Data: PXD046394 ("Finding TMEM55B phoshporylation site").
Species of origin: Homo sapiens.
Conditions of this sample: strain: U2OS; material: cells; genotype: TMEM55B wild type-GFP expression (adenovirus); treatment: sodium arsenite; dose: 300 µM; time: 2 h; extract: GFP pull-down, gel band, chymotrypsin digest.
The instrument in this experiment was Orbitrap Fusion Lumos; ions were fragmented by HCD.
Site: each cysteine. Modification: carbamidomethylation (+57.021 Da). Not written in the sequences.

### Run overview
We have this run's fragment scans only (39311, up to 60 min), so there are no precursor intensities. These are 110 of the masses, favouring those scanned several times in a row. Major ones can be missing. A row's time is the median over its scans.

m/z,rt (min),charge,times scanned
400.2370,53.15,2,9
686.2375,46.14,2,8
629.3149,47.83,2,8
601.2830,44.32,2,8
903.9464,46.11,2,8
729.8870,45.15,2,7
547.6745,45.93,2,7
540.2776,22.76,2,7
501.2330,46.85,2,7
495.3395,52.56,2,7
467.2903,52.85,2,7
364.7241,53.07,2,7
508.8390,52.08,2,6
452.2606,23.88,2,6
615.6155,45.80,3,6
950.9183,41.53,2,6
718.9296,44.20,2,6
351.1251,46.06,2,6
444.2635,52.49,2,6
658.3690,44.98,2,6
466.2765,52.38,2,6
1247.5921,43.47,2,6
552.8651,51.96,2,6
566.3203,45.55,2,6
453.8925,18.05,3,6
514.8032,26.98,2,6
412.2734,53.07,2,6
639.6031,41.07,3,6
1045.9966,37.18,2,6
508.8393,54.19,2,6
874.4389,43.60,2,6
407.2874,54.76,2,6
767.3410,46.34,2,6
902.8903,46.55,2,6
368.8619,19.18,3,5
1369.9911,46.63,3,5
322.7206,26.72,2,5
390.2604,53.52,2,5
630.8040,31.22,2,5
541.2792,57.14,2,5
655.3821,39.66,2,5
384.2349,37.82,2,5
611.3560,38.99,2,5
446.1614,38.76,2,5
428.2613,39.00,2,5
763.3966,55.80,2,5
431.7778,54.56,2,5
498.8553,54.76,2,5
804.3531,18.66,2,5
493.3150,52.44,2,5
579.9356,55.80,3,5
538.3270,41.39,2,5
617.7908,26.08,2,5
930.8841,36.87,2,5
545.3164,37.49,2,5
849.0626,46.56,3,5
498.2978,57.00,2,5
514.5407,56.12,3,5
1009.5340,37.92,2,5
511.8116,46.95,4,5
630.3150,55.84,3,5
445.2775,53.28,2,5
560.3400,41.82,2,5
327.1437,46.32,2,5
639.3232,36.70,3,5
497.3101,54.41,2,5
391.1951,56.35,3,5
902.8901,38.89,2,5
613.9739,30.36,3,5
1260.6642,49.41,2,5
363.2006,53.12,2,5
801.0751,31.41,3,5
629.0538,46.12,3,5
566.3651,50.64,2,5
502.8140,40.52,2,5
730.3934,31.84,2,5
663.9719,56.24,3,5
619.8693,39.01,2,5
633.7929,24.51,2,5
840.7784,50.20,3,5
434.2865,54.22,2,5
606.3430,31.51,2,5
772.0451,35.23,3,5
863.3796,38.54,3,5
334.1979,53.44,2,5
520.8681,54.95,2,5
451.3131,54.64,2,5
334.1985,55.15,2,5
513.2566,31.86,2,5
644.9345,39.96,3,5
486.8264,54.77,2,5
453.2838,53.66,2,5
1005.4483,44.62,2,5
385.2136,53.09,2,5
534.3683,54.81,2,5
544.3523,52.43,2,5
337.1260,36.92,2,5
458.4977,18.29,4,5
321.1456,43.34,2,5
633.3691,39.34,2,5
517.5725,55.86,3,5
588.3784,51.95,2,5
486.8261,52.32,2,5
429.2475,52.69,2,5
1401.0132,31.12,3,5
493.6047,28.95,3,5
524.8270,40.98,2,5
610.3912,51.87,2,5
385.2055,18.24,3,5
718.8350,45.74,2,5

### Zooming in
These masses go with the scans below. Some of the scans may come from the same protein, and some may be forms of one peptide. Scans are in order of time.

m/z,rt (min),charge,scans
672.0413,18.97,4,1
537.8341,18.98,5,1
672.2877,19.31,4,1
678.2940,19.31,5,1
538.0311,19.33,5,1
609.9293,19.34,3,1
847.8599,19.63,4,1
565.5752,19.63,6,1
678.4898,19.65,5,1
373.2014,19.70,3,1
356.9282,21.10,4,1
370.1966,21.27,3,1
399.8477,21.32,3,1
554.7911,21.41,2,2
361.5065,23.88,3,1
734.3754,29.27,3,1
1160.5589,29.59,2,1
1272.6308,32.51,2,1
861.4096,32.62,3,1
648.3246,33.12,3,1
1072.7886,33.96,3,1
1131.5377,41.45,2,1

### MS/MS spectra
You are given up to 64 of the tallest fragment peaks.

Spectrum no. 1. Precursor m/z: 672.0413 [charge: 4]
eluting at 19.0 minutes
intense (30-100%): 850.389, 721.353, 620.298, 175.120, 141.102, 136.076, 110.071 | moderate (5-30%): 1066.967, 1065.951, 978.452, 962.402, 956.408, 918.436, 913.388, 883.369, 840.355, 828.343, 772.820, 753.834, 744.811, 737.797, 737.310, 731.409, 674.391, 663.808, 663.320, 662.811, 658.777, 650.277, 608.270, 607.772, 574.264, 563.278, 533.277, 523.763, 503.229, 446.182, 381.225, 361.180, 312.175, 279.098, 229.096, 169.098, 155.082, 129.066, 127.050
Putative IDs:
#1 APGGGGSASDSTYAHGNGYQETGGGHHR: 0.90
Explained peaks:
110.07 → Imm-H
136.08 → Imm-Y
141.10 → a2
155.08 → PG internal
169.10 → b2
175.12 → y1
312.18 → y2
361.18 → y7++
563.28 → y5
620.30 → y6
658.78 → b15++
721.35 → y7
753.83 → y14++
772.82 → b18++
850.39 → y8
956.41 → y18-NH3++
978.45 → y9
1065.95 → y20++

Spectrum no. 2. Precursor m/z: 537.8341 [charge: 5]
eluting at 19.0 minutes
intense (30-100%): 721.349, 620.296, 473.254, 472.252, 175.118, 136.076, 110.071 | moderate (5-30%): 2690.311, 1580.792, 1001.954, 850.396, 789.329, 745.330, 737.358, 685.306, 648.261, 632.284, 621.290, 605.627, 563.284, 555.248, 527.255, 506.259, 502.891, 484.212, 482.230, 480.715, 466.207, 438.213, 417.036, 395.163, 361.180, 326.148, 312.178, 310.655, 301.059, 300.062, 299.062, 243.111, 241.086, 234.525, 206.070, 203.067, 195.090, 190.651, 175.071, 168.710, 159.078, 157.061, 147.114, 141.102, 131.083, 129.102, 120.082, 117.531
Same neutral mass as scan 1, in a different charge state and at about the same time. Shared peaks include that scan's y1, y2, y5, y6, y7, y7++ and y8.
Putative IDs:
#1 APGGGGSASDSTYAHGNGYQETGGGHHR: 0.90
Explained peaks:
110.07 → Imm-H
131.08 → SA-CO internal
136.08 → Imm-Y
141.10 → a2
159.08 → SA internal
175.07 → SD-CO internal
175.12 → y1
203.07 → SD internal
310.66 → y6++
312.18 → y2
326.15 → PGGGG internal
361.18 → y7++
466.21 → b7-H2O
480.72 → y9-H2O++
484.21 → b7
502.89 → y14+++
506.26 → y4
527.26 → a8
555.25 → b8
563.28 → y5
620.30 → y6
685.31 → y13++
721.35 → y7
745.33 → y14-NH3++
850.40 → y8

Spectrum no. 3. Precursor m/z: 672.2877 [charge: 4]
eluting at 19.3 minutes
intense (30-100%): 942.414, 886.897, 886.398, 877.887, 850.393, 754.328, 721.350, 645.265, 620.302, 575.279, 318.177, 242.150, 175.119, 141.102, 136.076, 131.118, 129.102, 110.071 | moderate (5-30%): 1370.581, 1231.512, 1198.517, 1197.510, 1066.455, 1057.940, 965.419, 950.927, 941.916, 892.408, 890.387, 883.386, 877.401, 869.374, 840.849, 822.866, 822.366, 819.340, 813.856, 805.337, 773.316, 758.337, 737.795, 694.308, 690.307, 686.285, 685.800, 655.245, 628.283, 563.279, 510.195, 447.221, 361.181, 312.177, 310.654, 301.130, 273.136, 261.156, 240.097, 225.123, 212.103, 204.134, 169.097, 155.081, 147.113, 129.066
Against scan 1, the neutral mass is about 0.99 Da heavier. Recurring here: scan 1's b2, y1, y2, y5, y6, y7, y7++ and y8. Moved by the same mass, divided by the ion's charge: that scan's b18++ to 773.32, y14++ to 754.33, y20++ to 1066.46.
Putative IDs:
#1 APGGGGSASDSTYAHGN[+0.9840]GYQETGGGHHR: 0.90
Explained peaks:
110.07 → Imm-H
136.08 → Imm-Y
141.10 → a2
155.08 → PG internal
169.10 → b2
175.12 → y1
212.10 → PGG internal
225.12 → y3++
310.65 → y6++
312.18 → y2
361.18 → y7++
563.28 → y5
620.30 → y6
685.80 → y13++
721.35 → y7
754.33 → y14++
773.32 → b18++
850.39 → y8
965.42 → y18++
1057.94 → y20-NH3++
1066.46 → y20++
1198.52 → y11
1370.58 → y13

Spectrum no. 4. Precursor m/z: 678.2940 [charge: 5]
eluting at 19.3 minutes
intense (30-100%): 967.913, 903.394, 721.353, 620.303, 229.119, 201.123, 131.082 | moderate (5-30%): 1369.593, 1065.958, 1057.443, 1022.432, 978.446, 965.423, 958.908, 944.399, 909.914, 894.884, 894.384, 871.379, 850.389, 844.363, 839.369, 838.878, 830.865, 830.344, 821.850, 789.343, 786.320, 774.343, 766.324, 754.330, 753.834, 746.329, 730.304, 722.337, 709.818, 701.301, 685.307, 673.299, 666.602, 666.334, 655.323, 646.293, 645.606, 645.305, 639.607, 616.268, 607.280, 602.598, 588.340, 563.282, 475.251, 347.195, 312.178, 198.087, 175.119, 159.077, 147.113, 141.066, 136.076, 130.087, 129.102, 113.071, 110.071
Relative to scan 1, the neutral mass is about 702.30 Da heavier. Recurring here: scan 1's y2, y5, y6, y7, y8, y9, y14++ and y20++. Moved by the same mass: that scan's b2 to 871.38 (b9 here).
Putative IDs:
#1 GTGDSERAPGGGGSASDSTYAHGNGYQETGGGHHR: 0.90
Explained peaks:
110.07 → Imm-H
131.08 → a2
136.08 → Imm-Y
141.07 → b2-H2O
159.08 → b2
175.12 → y1
198.09 → b3-H2O
312.18 → y2
563.28 → y5
620.30 → y6
685.31 → y13++
721.35 → y7
730.30 → b17++
753.83 → y14++
754.33 → y14++ M+1
774.34 → b8
789.34 → y15++
850.39 → y8
871.38 → b9
978.45 → y9
1022.43 → y19++
1057.44 → y20-NH3++
1065.96 → y20++
1369.59 → y13

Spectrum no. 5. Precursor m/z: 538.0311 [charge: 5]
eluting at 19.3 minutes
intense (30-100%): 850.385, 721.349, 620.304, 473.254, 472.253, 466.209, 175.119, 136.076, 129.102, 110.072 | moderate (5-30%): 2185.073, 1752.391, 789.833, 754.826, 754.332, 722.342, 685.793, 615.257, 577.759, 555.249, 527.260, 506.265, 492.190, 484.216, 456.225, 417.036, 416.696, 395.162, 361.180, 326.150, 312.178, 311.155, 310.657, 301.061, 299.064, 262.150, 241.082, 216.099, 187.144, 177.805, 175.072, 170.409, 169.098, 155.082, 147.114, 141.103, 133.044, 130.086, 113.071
The same neutral mass as scan 3, in a different charge state and at about the same time. Shared peaks include that scan's y2, y6, y6++, y7, y7++, y8, y13++ and y14++.
Putative IDs:
#1 APGGGGSASDSTYAHGN[+0.9840]GYQETGGGHHR: 0.80
Explained peaks:
110.07 → Imm-H
136.08 → Imm-Y
141.10 → a2
155.08 → PG internal
169.10 → b2
175.12 → y1
216.10 → GSA internal
310.66 → y6++
312.18 → y2
361.18 → y7++
416.70 → y8-H2O++
466.21 → b7-H2O
484.22 → b7
506.27 → y4
527.26 → a8
555.25 → b8
620.30 → y6
685.79 → y13++
721.35 → y7
754.33 → y14++
754.83 → y14++ M+1
789.83 → y15++
850.39 → y8

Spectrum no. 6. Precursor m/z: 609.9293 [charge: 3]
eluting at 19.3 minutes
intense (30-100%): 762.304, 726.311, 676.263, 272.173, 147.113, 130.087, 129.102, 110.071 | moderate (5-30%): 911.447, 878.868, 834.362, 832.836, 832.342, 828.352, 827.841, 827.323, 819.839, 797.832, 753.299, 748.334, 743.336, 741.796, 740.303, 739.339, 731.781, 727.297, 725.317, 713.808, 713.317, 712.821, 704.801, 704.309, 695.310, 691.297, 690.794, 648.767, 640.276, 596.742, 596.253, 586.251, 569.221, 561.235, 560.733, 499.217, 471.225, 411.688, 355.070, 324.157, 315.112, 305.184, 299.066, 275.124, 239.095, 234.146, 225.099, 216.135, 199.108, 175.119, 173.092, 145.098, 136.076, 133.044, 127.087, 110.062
Putative IDs:
#1 ATCAPQHGAPGPGPADASK, carrying a calcium ion in place of two protons (+37.947 Da) at an undetermined site: 0.40
Explained peaks:
110.07 → Imm-H
129.10 → y1-H2O
130.09 → y1-NH3
133.04 → Imm-C(cam)
145.10 → a2
147.11 → y1
173.09 → b2
216.14 → y2-H2O
234.15 → y2
305.18 → y3
315.11 → b3-H2O
586.25 → y18+++
704.31 → y15-NH3++
712.82 → y15++
713.32 → y15++ M+1
739.34 → y16-H2O++
748.33 → y16++
753.30 → b16-H2O++
762.30 → b16++
797.83 → b17++
819.84 → y17-NH3++
828.35 → y17++
832.34 → b18-H2O++
832.84 → b18-NH3++
878.87 → y18++

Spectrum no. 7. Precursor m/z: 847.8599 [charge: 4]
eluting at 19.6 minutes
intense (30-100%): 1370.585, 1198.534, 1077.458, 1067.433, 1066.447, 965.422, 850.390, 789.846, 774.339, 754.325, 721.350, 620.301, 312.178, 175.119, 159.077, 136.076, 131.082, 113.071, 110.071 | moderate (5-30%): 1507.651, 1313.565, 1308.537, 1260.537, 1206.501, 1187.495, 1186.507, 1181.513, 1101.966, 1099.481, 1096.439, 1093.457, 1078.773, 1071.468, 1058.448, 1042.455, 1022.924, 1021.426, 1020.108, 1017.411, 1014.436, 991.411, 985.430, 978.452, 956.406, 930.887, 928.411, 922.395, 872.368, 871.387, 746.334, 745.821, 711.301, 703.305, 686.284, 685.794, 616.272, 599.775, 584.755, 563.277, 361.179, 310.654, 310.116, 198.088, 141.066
Relative to scan 4, this peptide measures about 0.98 Da heavier. Shared peaks include that scan's b9, y1, y2, y5, y6, y7, y8 and y9. Moved by the same mass, divided by the ion's charge: scan 4's y13 to 1370.59, y13++ to 685.79, y14++ to 754.33, y15++ to 789.85, y19++ to 1022.92.
Putative IDs:
#1 GTGDSERAPGGGGSASDSTYAHGN[+0.9840]GYQETGGGHHR: 0.99
Explained peaks:
110.07 → Imm-H
131.08 → a2
136.08 → Imm-Y
141.07 → b2-H2O
159.08 → b2
175.12 → y1
198.09 → b3-H2O
310.12 → HGN[+0.9840] internal
310.65 → y6++
312.18 → y2
361.18 → y7++
563.28 → y5
584.76 → b14-H2O++
599.78 → y11++
620.30 → y6
685.79 → y13++
686.28 → b7-NH3
703.31 → b7
711.30 → y20+++
721.35 → y7
745.82 → y14-NH3++
754.33 → y14++
774.34 → b8
789.85 → y15++
850.39 → y8
871.39 → b9
872.37 → y27+++
928.41 → b10
956.41 → y18-H2O++
965.42 → y18++
978.45 → y9
985.43 → b11
1020.11 → y31+++
1022.92 → y19++
1042.46 → b12
1058.45 → y32+++
1066.45 → y20++
1077.46 → y33+++
1093.46 → y21-NH3++
1099.48 → b13
1101.97 → y21++
1181.51 → y11-NH3
1186.51 → b14
1198.53 → y11
1313.57 → y12
1370.59 → y13
1507.65 → y14

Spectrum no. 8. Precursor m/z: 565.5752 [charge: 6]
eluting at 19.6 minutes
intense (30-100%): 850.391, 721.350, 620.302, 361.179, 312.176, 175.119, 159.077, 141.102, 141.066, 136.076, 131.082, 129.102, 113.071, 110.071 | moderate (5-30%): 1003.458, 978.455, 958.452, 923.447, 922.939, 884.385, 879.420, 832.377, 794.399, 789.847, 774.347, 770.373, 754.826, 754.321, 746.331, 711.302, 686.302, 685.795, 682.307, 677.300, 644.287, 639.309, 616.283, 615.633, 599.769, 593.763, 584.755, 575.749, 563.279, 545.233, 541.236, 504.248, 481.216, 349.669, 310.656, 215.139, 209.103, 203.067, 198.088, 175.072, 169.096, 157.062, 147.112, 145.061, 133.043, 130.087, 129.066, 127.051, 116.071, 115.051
The same neutral mass as scan 7, in a different charge state and at about the same time. Recurring here: scan 7's y7++, y8, y9, y11++, y13++, y14++, y15++ and y20+++.
Putative IDs:
#1 GTGDSERAPGGGGSASDSTYAHGN[+0.9840]GYQETGGGHHR: 0.85
Explained peaks:
110.07 → Imm-H
115.05 → GG internal
127.05 → GS-H2O internal
131.08 → a2
136.08 → Imm-Y
141.07 → b2-H2O
141.10 → AP-CO internal
145.06 → GS internal
159.08 → b2
169.10 → AP internal
175.07 → DS-CO internal
175.12 → y1
198.09 → b3-H2O
203.07 → DS internal
209.10 → AH internal
310.66 → y6++
312.18 → y2
361.18 → y7++
481.22 → y9-NH3++
541.24 → b13-H2O++
563.28 → y5
584.76 → b14-H2O++
593.76 → b14++
599.77 → y11++
620.30 → y6
685.80 → y13++
686.30 → y13++ M+1
711.30 → y20+++
721.35 → y7
754.32 → y14++
754.83 → y14++ M+1
774.35 → b8
789.85 → y15++
832.38 → y8-H2O
850.39 → y8
978.46 → y9

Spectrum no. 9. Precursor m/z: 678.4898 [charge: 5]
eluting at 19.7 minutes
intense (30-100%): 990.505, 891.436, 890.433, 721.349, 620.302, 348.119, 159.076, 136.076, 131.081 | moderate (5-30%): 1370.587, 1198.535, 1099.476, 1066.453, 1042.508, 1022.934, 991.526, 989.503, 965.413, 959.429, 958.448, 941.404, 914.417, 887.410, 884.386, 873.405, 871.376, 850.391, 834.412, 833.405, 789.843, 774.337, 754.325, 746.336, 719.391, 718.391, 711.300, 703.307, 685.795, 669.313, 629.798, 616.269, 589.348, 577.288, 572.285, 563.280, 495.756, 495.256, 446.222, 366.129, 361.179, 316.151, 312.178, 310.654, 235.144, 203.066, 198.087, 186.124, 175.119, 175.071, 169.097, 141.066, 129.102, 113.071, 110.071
The same neutral mass as scan 7, in a different charge state and at about the same time. The peaks in common include that scan's y13, y13++, y14++, y15++, y18++, y19++, y20++ and y20+++.
Putative IDs:
#1 GTGDSERAPGGGGSASDSTYAHGN[+0.9840]GYQETGGGHHR: 0.95
Explained peaks:
110.07 → Imm-H
131.08 → a2
136.08 → Imm-Y
141.07 → b2-H2O
159.08 → b2
169.10 → AP internal
175.07 → DS-CO internal
175.12 → y1
198.09 → b3-H2O
203.07 → DS internal
310.65 → y6++
312.18 → y2
361.18 → y7++
563.28 → y5
620.30 → y6
685.80 → y13++
703.31 → b7
711.30 → y20+++
721.35 → y7
754.33 → y14++
774.34 → b8
789.84 → y15++
850.39 → y8
941.40 → b21++
965.41 → y18++
1022.93 → y19++
1066.45 → y20++
1099.48 → b13
1198.54 → y11
1370.59 → y13

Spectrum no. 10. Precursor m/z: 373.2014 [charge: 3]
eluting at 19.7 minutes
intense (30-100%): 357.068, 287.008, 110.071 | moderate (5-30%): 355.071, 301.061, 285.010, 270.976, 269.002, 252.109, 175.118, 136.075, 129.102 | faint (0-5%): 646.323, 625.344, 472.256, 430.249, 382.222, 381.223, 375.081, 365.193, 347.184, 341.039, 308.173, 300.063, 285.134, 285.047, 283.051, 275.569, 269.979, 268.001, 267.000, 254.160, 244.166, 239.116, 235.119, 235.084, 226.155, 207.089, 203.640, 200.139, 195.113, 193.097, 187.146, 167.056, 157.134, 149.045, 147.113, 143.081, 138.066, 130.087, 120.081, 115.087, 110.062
Putative IDs:
#1 HNLQPFHPK: 0.99
Explained peaks:
110.07 → Imm-H
120.08 → Imm-F
129.10 → y1-H2O
130.09 → y1-NH3
147.11 → y1
226.16 → y2-H2O
235.08 → b2-NH3
244.17 → y2
252.11 → b2
347.18 → b3-H2O
365.19 → b3
381.22 → y3
625.34 → y5

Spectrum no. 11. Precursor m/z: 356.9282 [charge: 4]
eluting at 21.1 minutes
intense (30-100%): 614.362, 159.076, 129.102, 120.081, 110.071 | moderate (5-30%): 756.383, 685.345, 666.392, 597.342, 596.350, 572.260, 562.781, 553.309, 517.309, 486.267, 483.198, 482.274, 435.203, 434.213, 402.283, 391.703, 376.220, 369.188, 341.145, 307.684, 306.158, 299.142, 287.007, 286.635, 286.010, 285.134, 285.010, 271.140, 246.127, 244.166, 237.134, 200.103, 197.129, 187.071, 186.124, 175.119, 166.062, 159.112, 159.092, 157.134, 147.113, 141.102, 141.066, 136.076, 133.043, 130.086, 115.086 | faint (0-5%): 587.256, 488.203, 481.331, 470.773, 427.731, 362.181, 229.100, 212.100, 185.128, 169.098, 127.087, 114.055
Putative IDs:
#1 DAPQDFHPDRVK: 0.99
Explained peaks:
110.07 → Imm-H
120.08 → Imm-F
129.10 → y1-H2O
130.09 → y1-NH3
141.10 → AP-CO internal
147.11 → y1
159.08 → a2
169.10 → AP internal
187.07 → b2
285.13 → FH internal
307.68 → y5++
341.15 → PQD internal
369.19 → PDR internal
402.28 → y3
517.31 → y4
562.78 → y9-NH3++
596.35 → y5-H2O
614.36 → y5
Likely co-fragmented peptide: LAQALHEMR (3+, m/z 356.86): y1 175.12, b2 185.13, y2 306.16, y3 435.20, y4 572.26, y5 685.35, y6 756.38

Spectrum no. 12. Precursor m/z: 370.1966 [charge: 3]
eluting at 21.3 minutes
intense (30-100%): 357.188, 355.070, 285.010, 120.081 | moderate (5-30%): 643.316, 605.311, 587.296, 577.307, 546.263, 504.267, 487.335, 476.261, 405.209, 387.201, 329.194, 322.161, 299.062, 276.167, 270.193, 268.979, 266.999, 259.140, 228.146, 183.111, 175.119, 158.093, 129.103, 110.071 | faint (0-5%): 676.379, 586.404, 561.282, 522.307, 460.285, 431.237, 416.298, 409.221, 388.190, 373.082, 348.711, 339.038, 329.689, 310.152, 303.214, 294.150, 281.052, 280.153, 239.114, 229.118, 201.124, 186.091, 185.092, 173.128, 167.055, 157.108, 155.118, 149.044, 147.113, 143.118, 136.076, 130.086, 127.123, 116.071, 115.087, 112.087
Putative IDs:
#1 RAEFTVETR: 0.99
Explained peaks:
112.09 → Imm-R-NH3
120.08 → Imm-F
157.11 → y1-H2O
158.09 → y1-NH3
175.12 → y1
228.15 → b2
259.14 → y2-NH3
276.17 → y2
294.15 → b5-H2O++
329.19 → a3
357.19 → b3
387.20 → y3-H2O
405.21 → y3
577.31 → a5
587.30 → b5-H2O
605.31 → b5
Likely co-fragmented peptide: THAVLVALKR (3+, m/z 369.90): b2 239.11, y2 303.21, b3 310.15, b4 409.22, y3 416.30, y4 487.34, b5 522.31, y5 586.40

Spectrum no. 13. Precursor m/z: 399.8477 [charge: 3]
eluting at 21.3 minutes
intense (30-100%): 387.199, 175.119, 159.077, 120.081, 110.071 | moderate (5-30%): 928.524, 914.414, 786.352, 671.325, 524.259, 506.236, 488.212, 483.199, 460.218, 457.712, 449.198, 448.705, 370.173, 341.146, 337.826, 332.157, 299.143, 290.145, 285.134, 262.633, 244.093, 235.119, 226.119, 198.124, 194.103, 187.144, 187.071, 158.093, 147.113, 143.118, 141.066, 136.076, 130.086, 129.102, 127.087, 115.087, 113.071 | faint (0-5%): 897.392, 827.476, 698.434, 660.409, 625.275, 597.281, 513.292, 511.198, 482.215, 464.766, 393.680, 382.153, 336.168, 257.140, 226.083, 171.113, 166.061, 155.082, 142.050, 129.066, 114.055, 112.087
Compared with scan 11, this peptide measures about 227.16 Da lighter. The peaks in common include scan 11's b2. Moved by the same mass, divided by the ion's charge: that scan's y3 to 175.12 (y1 here), y4 to 290.15 (y2 here), y5 to 387.20 (y3 here), y5++ to 194.10 (y3++ here).
Putative IDs:
#1 DAPQDFHPDR: 0.99
Explained peaks:
110.07 → Imm-H
112.09 → Imm-R-NH3
120.08 → Imm-F
158.09 → y1-NH3
159.08 → a2
175.12 → y1
187.07 → b2
194.10 → y3++
198.12 → PQ-CO internal
226.12 → PQ internal
235.12 → HP internal
244.09 → QD internal
257.14 → FH-CO internal
262.63 → y4++
285.13 → FH internal
290.15 → y2
336.17 → y5++
337.83 → y8+++
341.15 → PQD internal
370.17 → y3-NH3
387.20 → y3
393.68 → y6++
448.71 → y7-H2O++
449.20 → y7-NH3++
457.71 → y7++
488.21 → PQDF internal
506.24 → y8++
524.26 → y4
625.28 → PQDFH internal
671.33 → y5
786.35 → y6
897.39 → y7-NH3
914.41 → y7

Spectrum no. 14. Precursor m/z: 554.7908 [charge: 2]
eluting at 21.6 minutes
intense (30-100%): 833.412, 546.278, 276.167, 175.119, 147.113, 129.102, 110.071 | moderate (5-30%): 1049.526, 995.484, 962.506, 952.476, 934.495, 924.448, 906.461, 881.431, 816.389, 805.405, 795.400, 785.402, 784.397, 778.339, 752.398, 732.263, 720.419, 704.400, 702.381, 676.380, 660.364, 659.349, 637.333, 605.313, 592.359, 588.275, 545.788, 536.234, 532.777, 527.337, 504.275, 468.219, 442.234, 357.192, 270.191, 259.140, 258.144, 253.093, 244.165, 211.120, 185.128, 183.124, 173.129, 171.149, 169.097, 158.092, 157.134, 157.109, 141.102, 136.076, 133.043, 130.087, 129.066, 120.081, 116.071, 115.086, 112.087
Same neutral mass as scan 12, in a different charge state and at about the same time. The peaks in common include scan 12's b3, b5, y1 and y2.
Putative IDs:
#1 RAEFTVETR: 0.99
Explained peaks:
112.09 → Imm-R-NH3
120.08 → Imm-F
157.11 → y1-H2O
158.09 → y1-NH3
175.12 → y1
211.12 → b2-NH3
259.14 → y2-NH3
276.17 → y2
357.19 → b3
468.22 → y8-NH3++
504.28 → y4
545.79 → precursor-H2O++
546.28 → precursor-NH3++
588.28 → b5-NH3
605.31 → b5
752.40 → y6
816.39 → b7-NH3
833.41 → b7
881.43 → y7
952.48 → y8

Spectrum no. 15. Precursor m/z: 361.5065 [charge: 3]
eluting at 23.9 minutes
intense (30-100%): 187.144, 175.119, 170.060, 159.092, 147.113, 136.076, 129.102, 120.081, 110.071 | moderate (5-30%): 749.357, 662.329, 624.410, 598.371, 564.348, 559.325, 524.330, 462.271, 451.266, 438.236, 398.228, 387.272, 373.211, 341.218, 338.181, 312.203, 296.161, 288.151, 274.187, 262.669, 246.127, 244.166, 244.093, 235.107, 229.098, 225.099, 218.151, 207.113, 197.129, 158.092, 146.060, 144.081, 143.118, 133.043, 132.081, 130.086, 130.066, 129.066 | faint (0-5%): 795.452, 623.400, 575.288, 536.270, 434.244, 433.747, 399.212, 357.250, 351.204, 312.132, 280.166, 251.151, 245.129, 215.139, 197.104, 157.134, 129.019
Putative IDs:
#1 WFSSHSGFK: 0.99
Explained peaks:
110.07 → Imm-H
120.08 → Imm-F
129.10 → y1-H2O
130.09 → y1-NH3
147.11 → y1
159.09 → Imm-W
288.15 → y5++
312.13 → SSH internal
351.20 → y3
438.24 → y4
575.29 → y5
662.33 → y6
749.36 → y7

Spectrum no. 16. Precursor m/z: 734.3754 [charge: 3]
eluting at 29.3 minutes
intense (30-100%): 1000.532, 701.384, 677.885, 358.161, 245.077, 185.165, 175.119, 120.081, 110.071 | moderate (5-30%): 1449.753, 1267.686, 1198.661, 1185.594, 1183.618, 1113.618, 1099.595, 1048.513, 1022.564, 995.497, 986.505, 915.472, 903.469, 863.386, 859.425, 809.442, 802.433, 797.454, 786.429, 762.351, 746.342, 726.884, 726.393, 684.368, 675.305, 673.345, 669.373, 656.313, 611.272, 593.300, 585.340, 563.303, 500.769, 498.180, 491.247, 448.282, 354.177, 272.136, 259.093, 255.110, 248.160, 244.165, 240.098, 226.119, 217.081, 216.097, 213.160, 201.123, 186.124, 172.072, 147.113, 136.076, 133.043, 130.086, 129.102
Putative IDs:
#1 LVSN[+0.9840]HSLHETSSVFVDSLTK: 0.75
Explained peaks:
110.07 → Imm-H
120.08 → Imm-F
129.10 → y1-H2O
130.09 → y1-NH3
147.11 → y1
185.17 → a2
213.16 → b2
248.16 → y2
448.28 → y4
563.30 → y5
809.44 → y7
1183.62 → y11

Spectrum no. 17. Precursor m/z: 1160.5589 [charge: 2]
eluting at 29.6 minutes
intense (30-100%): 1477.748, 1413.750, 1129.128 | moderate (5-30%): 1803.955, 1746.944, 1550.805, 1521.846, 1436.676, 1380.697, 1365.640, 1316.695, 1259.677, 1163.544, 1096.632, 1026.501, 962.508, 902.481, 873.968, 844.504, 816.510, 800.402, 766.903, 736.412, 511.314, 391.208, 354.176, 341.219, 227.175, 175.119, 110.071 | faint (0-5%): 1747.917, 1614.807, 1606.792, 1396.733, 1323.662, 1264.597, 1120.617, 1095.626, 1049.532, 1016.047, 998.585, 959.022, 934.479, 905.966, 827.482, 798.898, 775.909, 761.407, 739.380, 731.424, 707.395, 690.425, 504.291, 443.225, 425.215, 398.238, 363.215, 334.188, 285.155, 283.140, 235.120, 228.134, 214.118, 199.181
Putative IDs:
#1 AAAASAAEAGIATTGTEDSDDALLK: 0.90
Explained peaks:
214.12 → b3
285.16 → b4
354.18 → b5-H2O
425.22 → b6-H2O
443.23 → b6
761.41 → y7
1163.54 → y11
1264.60 → y12
1365.64 → y13
1436.68 → y14
1606.79 → y16
Likely co-fragmented peptide: IINLGPVHPGPLSPEPQPM[+15.9949]GVR (2+, m/z 1161.12): y1 175.12, b2 227.18, b3 341.22, b8 844.50, b10 998.59, y9 1026.50, b11 1095.63, y13 1380.70, y14 1477.75, b15 1521.85, y15 1614.81

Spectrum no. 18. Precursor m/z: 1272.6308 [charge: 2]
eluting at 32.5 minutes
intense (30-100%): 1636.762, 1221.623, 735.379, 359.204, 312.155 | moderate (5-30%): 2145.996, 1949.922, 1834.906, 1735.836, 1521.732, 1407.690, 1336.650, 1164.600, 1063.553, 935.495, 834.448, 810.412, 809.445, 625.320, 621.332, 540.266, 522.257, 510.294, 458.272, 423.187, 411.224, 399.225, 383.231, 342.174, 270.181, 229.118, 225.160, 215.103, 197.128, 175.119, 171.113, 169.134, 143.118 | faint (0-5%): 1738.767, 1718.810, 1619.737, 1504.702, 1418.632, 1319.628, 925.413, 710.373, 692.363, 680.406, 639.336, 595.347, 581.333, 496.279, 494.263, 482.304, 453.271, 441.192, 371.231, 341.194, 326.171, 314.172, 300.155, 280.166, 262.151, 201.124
Putative IDs:
#1 GLVEPVDVVDNADGTQTVNYVPSR: 0.99
Explained peaks:
143.12 → a2
169.13 → PV-CO internal
171.11 → b2
175.12 → y1
197.13 → PV internal
201.12 → TV internal
215.10 → VD internal
229.12 → VE internal
262.15 → y2
270.18 → b3
312.16 → PVD internal
314.17 → VDV internal
326.17 → VEP internal
341.19 → y3-H2O
342.17 → y3-NH3
359.20 → y3
371.23 → a4
399.23 → b4
411.22 → PVDV internal
458.27 → y4
496.28 → b5
510.29 → PVDVV internal
595.35 → b6
621.33 → y5
625.32 → PVDVVD internal
692.36 → b7-H2O
710.37 → b7
735.38 → y6
809.45 → b8
834.45 → y7
935.50 → y8
1063.55 → y9
1164.60 → y10
1221.62 → y11
1319.63 → y12-NH3
1336.65 → y12
1407.69 → y13
1504.70 → y14-NH3
1521.73 → y14
1619.74 → y15-NH3
1636.76 → y15
1718.81 → y16-NH3
1735.84 → y16
1834.91 → y17
1949.92 → y18

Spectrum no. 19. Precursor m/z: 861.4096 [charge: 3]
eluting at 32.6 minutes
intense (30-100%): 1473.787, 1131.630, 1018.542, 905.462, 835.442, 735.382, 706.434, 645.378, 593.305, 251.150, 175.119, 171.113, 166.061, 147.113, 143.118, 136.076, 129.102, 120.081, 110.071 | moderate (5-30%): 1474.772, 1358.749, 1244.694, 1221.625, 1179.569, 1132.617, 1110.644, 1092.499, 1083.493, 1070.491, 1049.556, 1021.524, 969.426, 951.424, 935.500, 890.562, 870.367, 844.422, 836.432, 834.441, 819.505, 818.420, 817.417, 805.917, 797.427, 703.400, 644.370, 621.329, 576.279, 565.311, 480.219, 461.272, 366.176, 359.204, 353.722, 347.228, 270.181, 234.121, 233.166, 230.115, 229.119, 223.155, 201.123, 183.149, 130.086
Putative IDs:
#1 GLVEPVDVVDNADGTQTVNYVPSR with a potassium ion in place of a proton (+37.956 Da); the site is not settled: 0.40
Explained peaks:
136.08 → Imm-Y
143.12 → a2
171.11 → b2
175.12 → y1
270.18 → b3
359.20 → y3
621.33 → y5
735.38 → y6
817.42 → y7-NH3
834.44 → y7
935.50 → y8
1083.49 → y20-H2O++
1092.50 → y20++
1221.63 → y11

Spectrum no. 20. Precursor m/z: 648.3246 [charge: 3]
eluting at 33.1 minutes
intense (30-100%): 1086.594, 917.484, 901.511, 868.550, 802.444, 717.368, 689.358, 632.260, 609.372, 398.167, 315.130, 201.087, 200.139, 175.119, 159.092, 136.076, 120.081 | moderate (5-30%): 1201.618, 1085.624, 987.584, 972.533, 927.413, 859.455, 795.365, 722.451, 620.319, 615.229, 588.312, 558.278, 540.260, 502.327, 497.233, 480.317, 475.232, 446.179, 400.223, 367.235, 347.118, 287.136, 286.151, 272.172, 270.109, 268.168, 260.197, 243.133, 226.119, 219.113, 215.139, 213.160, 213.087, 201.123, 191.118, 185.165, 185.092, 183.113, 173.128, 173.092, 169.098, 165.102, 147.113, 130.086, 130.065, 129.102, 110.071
Putative IDs:
#1 HTAMVSWGGVSIPNSPFR: 0.90
Explained peaks:
110.07 → Imm-H
120.08 → Imm-F
159.09 → Imm-W
175.12 → y1
540.26 → b5
620.32 → y5
717.37 → y6
795.37 → b7-H2O
917.48 → y8
927.41 → b9

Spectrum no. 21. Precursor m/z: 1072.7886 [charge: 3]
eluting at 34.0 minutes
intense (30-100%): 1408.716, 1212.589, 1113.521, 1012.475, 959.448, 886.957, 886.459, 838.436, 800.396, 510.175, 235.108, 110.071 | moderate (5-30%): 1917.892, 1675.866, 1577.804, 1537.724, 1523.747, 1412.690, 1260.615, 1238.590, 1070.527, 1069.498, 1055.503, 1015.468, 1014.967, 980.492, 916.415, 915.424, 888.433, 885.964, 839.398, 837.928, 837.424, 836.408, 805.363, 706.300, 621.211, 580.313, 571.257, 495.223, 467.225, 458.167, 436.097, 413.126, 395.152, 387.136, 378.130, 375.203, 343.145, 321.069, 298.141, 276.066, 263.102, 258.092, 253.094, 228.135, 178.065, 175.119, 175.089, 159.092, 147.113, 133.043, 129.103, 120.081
Putative IDs:
#1 DFDCCCLSLQPCHDPVVTPDGYLYER: 0.99
Explained peaks:
110.07 → Imm-H
120.08 → Imm-F
133.04 → Imm-C(cam)
175.12 → y1
235.11 → a2
253.09 → HD internal
258.09 → PC internal
263.10 → b2
276.07 → DC internal
321.07 → CC internal
378.13 → b3
395.15 → PCH internal
413.13 → CHD internal
436.10 → DCC internal
467.23 → y3
510.18 → PCHD internal
580.31 → y4
706.30 → PCHDPV internal
800.40 → y6
915.42 → y7
959.45 → y16++
1012.48 → y8
1014.97 → y17-NH3++
1015.47 → y17-NH3++ M+1
1113.52 → y9
1212.59 → y10
1408.72 → y12
1523.75 → y13
1917.89 → y16

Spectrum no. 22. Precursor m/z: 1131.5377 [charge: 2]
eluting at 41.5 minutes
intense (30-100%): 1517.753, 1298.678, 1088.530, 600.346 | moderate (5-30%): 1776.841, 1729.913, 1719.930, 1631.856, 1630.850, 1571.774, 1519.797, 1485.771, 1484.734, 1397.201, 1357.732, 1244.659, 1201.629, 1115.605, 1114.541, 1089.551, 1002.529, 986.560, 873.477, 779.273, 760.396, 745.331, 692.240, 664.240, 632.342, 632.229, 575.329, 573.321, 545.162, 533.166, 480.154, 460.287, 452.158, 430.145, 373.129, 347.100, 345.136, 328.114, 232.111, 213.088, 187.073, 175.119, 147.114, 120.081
Putative IDs:
#1 DAGECVICLEELLQGDTIAR: 0.99
Explained peaks:
175.12 → y1
187.07 → b2
347.10 → GEC internal
373.13 → b4
460.29 → y4
533.17 → b5
632.23 → b6
632.34 → y6
745.33 → b7
760.40 → y7
873.48 → y8
986.56 → y9
1115.61 → y10
1244.66 → y11
1357.73 → y12
1517.75 → y13
1630.85 → y14
1631.86 → y14 M+1
1729.91 → y15
Likely co-fragmented peptide: DPDCGFSWPLPEFDPSQIR (2+, m/z 1132.01): b2 213.09, b3 328.11, b5 545.16, y5 600.35, y9 1088.53, y11 1298.68

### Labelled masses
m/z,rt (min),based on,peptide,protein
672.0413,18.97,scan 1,APGGGGSASDSTYAHGNGYQETGGGHHR,ZNRF1
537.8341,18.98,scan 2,APGGGGSASDSTYAHGNGYQETGGGHHR,ZNRF1
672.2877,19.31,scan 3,APGGGGSASDSTYAHGN[+0.9840]GYQETGGGHHR,ZNRF1
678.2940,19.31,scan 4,GTGDSERAPGGGGSASDSTYAHGNGYQETGGGHHR,ZNRF1
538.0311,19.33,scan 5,APGGGGSASDSTYAHGN[+0.9840]GYQETGGGHHR (uncertain),"ZNRF1, if the peptide is right"
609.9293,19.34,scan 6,"ATCAPQHGAPGPGPADASK plus a calcium ion in place of two protons (+37.947 Da), site not determined (only a guess)","FLNA, if the peptide is right"
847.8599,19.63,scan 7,GTGDSERAPGGGGSASDSTYAHGN[+0.9840]GYQETGGGHHR,ZNRF1
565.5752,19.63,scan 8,GTGDSERAPGGGGSASDSTYAHGN[+0.9840]GYQETGGGHHR,ZNRF1
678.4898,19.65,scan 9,GTGDSERAPGGGGSASDSTYAHGN[+0.9840]GYQETGGGHHR,ZNRF1
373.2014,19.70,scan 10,HNLQPFHPK,RAPGEF6
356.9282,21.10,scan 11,DAPQDFHPDRVK,FLNA
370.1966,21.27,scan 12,RAEFTVETR,FLNA
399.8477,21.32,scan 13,DAPQDFHPDR,FLNA
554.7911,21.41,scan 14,RAEFTVETR,FLNA
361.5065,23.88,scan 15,WFSSHSGFK,ZNRF1
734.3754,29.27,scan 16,LVSN[+0.9840]HSLHETSSVFVDSLTK (uncertain),"FLNA, if the peptide is right"
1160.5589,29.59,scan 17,AAAASAAEAGIATTGTEDSDDALLK,PSMD4 (or a close relative)
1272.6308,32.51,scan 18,GLVEPVDVVDNADGTQTVNYVPSR,FLNA
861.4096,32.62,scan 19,"GLVEPVDVVDNADGTQTVNYVPSR, carrying a potassium ion in place of a proton (+37.956 Da) at an undetermined site (only a guess)","FLNA, if the peptide is right"
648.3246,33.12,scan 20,HTAMVSWGGVSIPNSPFR,FLNA
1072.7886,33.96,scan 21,DFDCCCLSLQPCHDPVVTPDGYLYER,NOSIP
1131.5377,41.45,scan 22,DAGECVICLEELLQGDTIAR,ZNRF1

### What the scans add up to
- Scans 1, 2, 3, 4, 7, 8, 9, 15 and 22: 4 peptides of E3 ubiquitin-protein ligase ZNRF1 (ZNRF1, Q8ND25). These scans cover residues 78-112, 136-144 and 180-199 of its 227 residues. Scan 5 may belong here too.
- Scans 11, 12, 13, 14, 18 and 20: 5 peptides of Filamin-A (FLNA, P21333). These scans cover residues 301-309, 665-676, 743-760 and 1492-1515 of its 2647 residues. Scans 6, 16 and 19 may belong here too.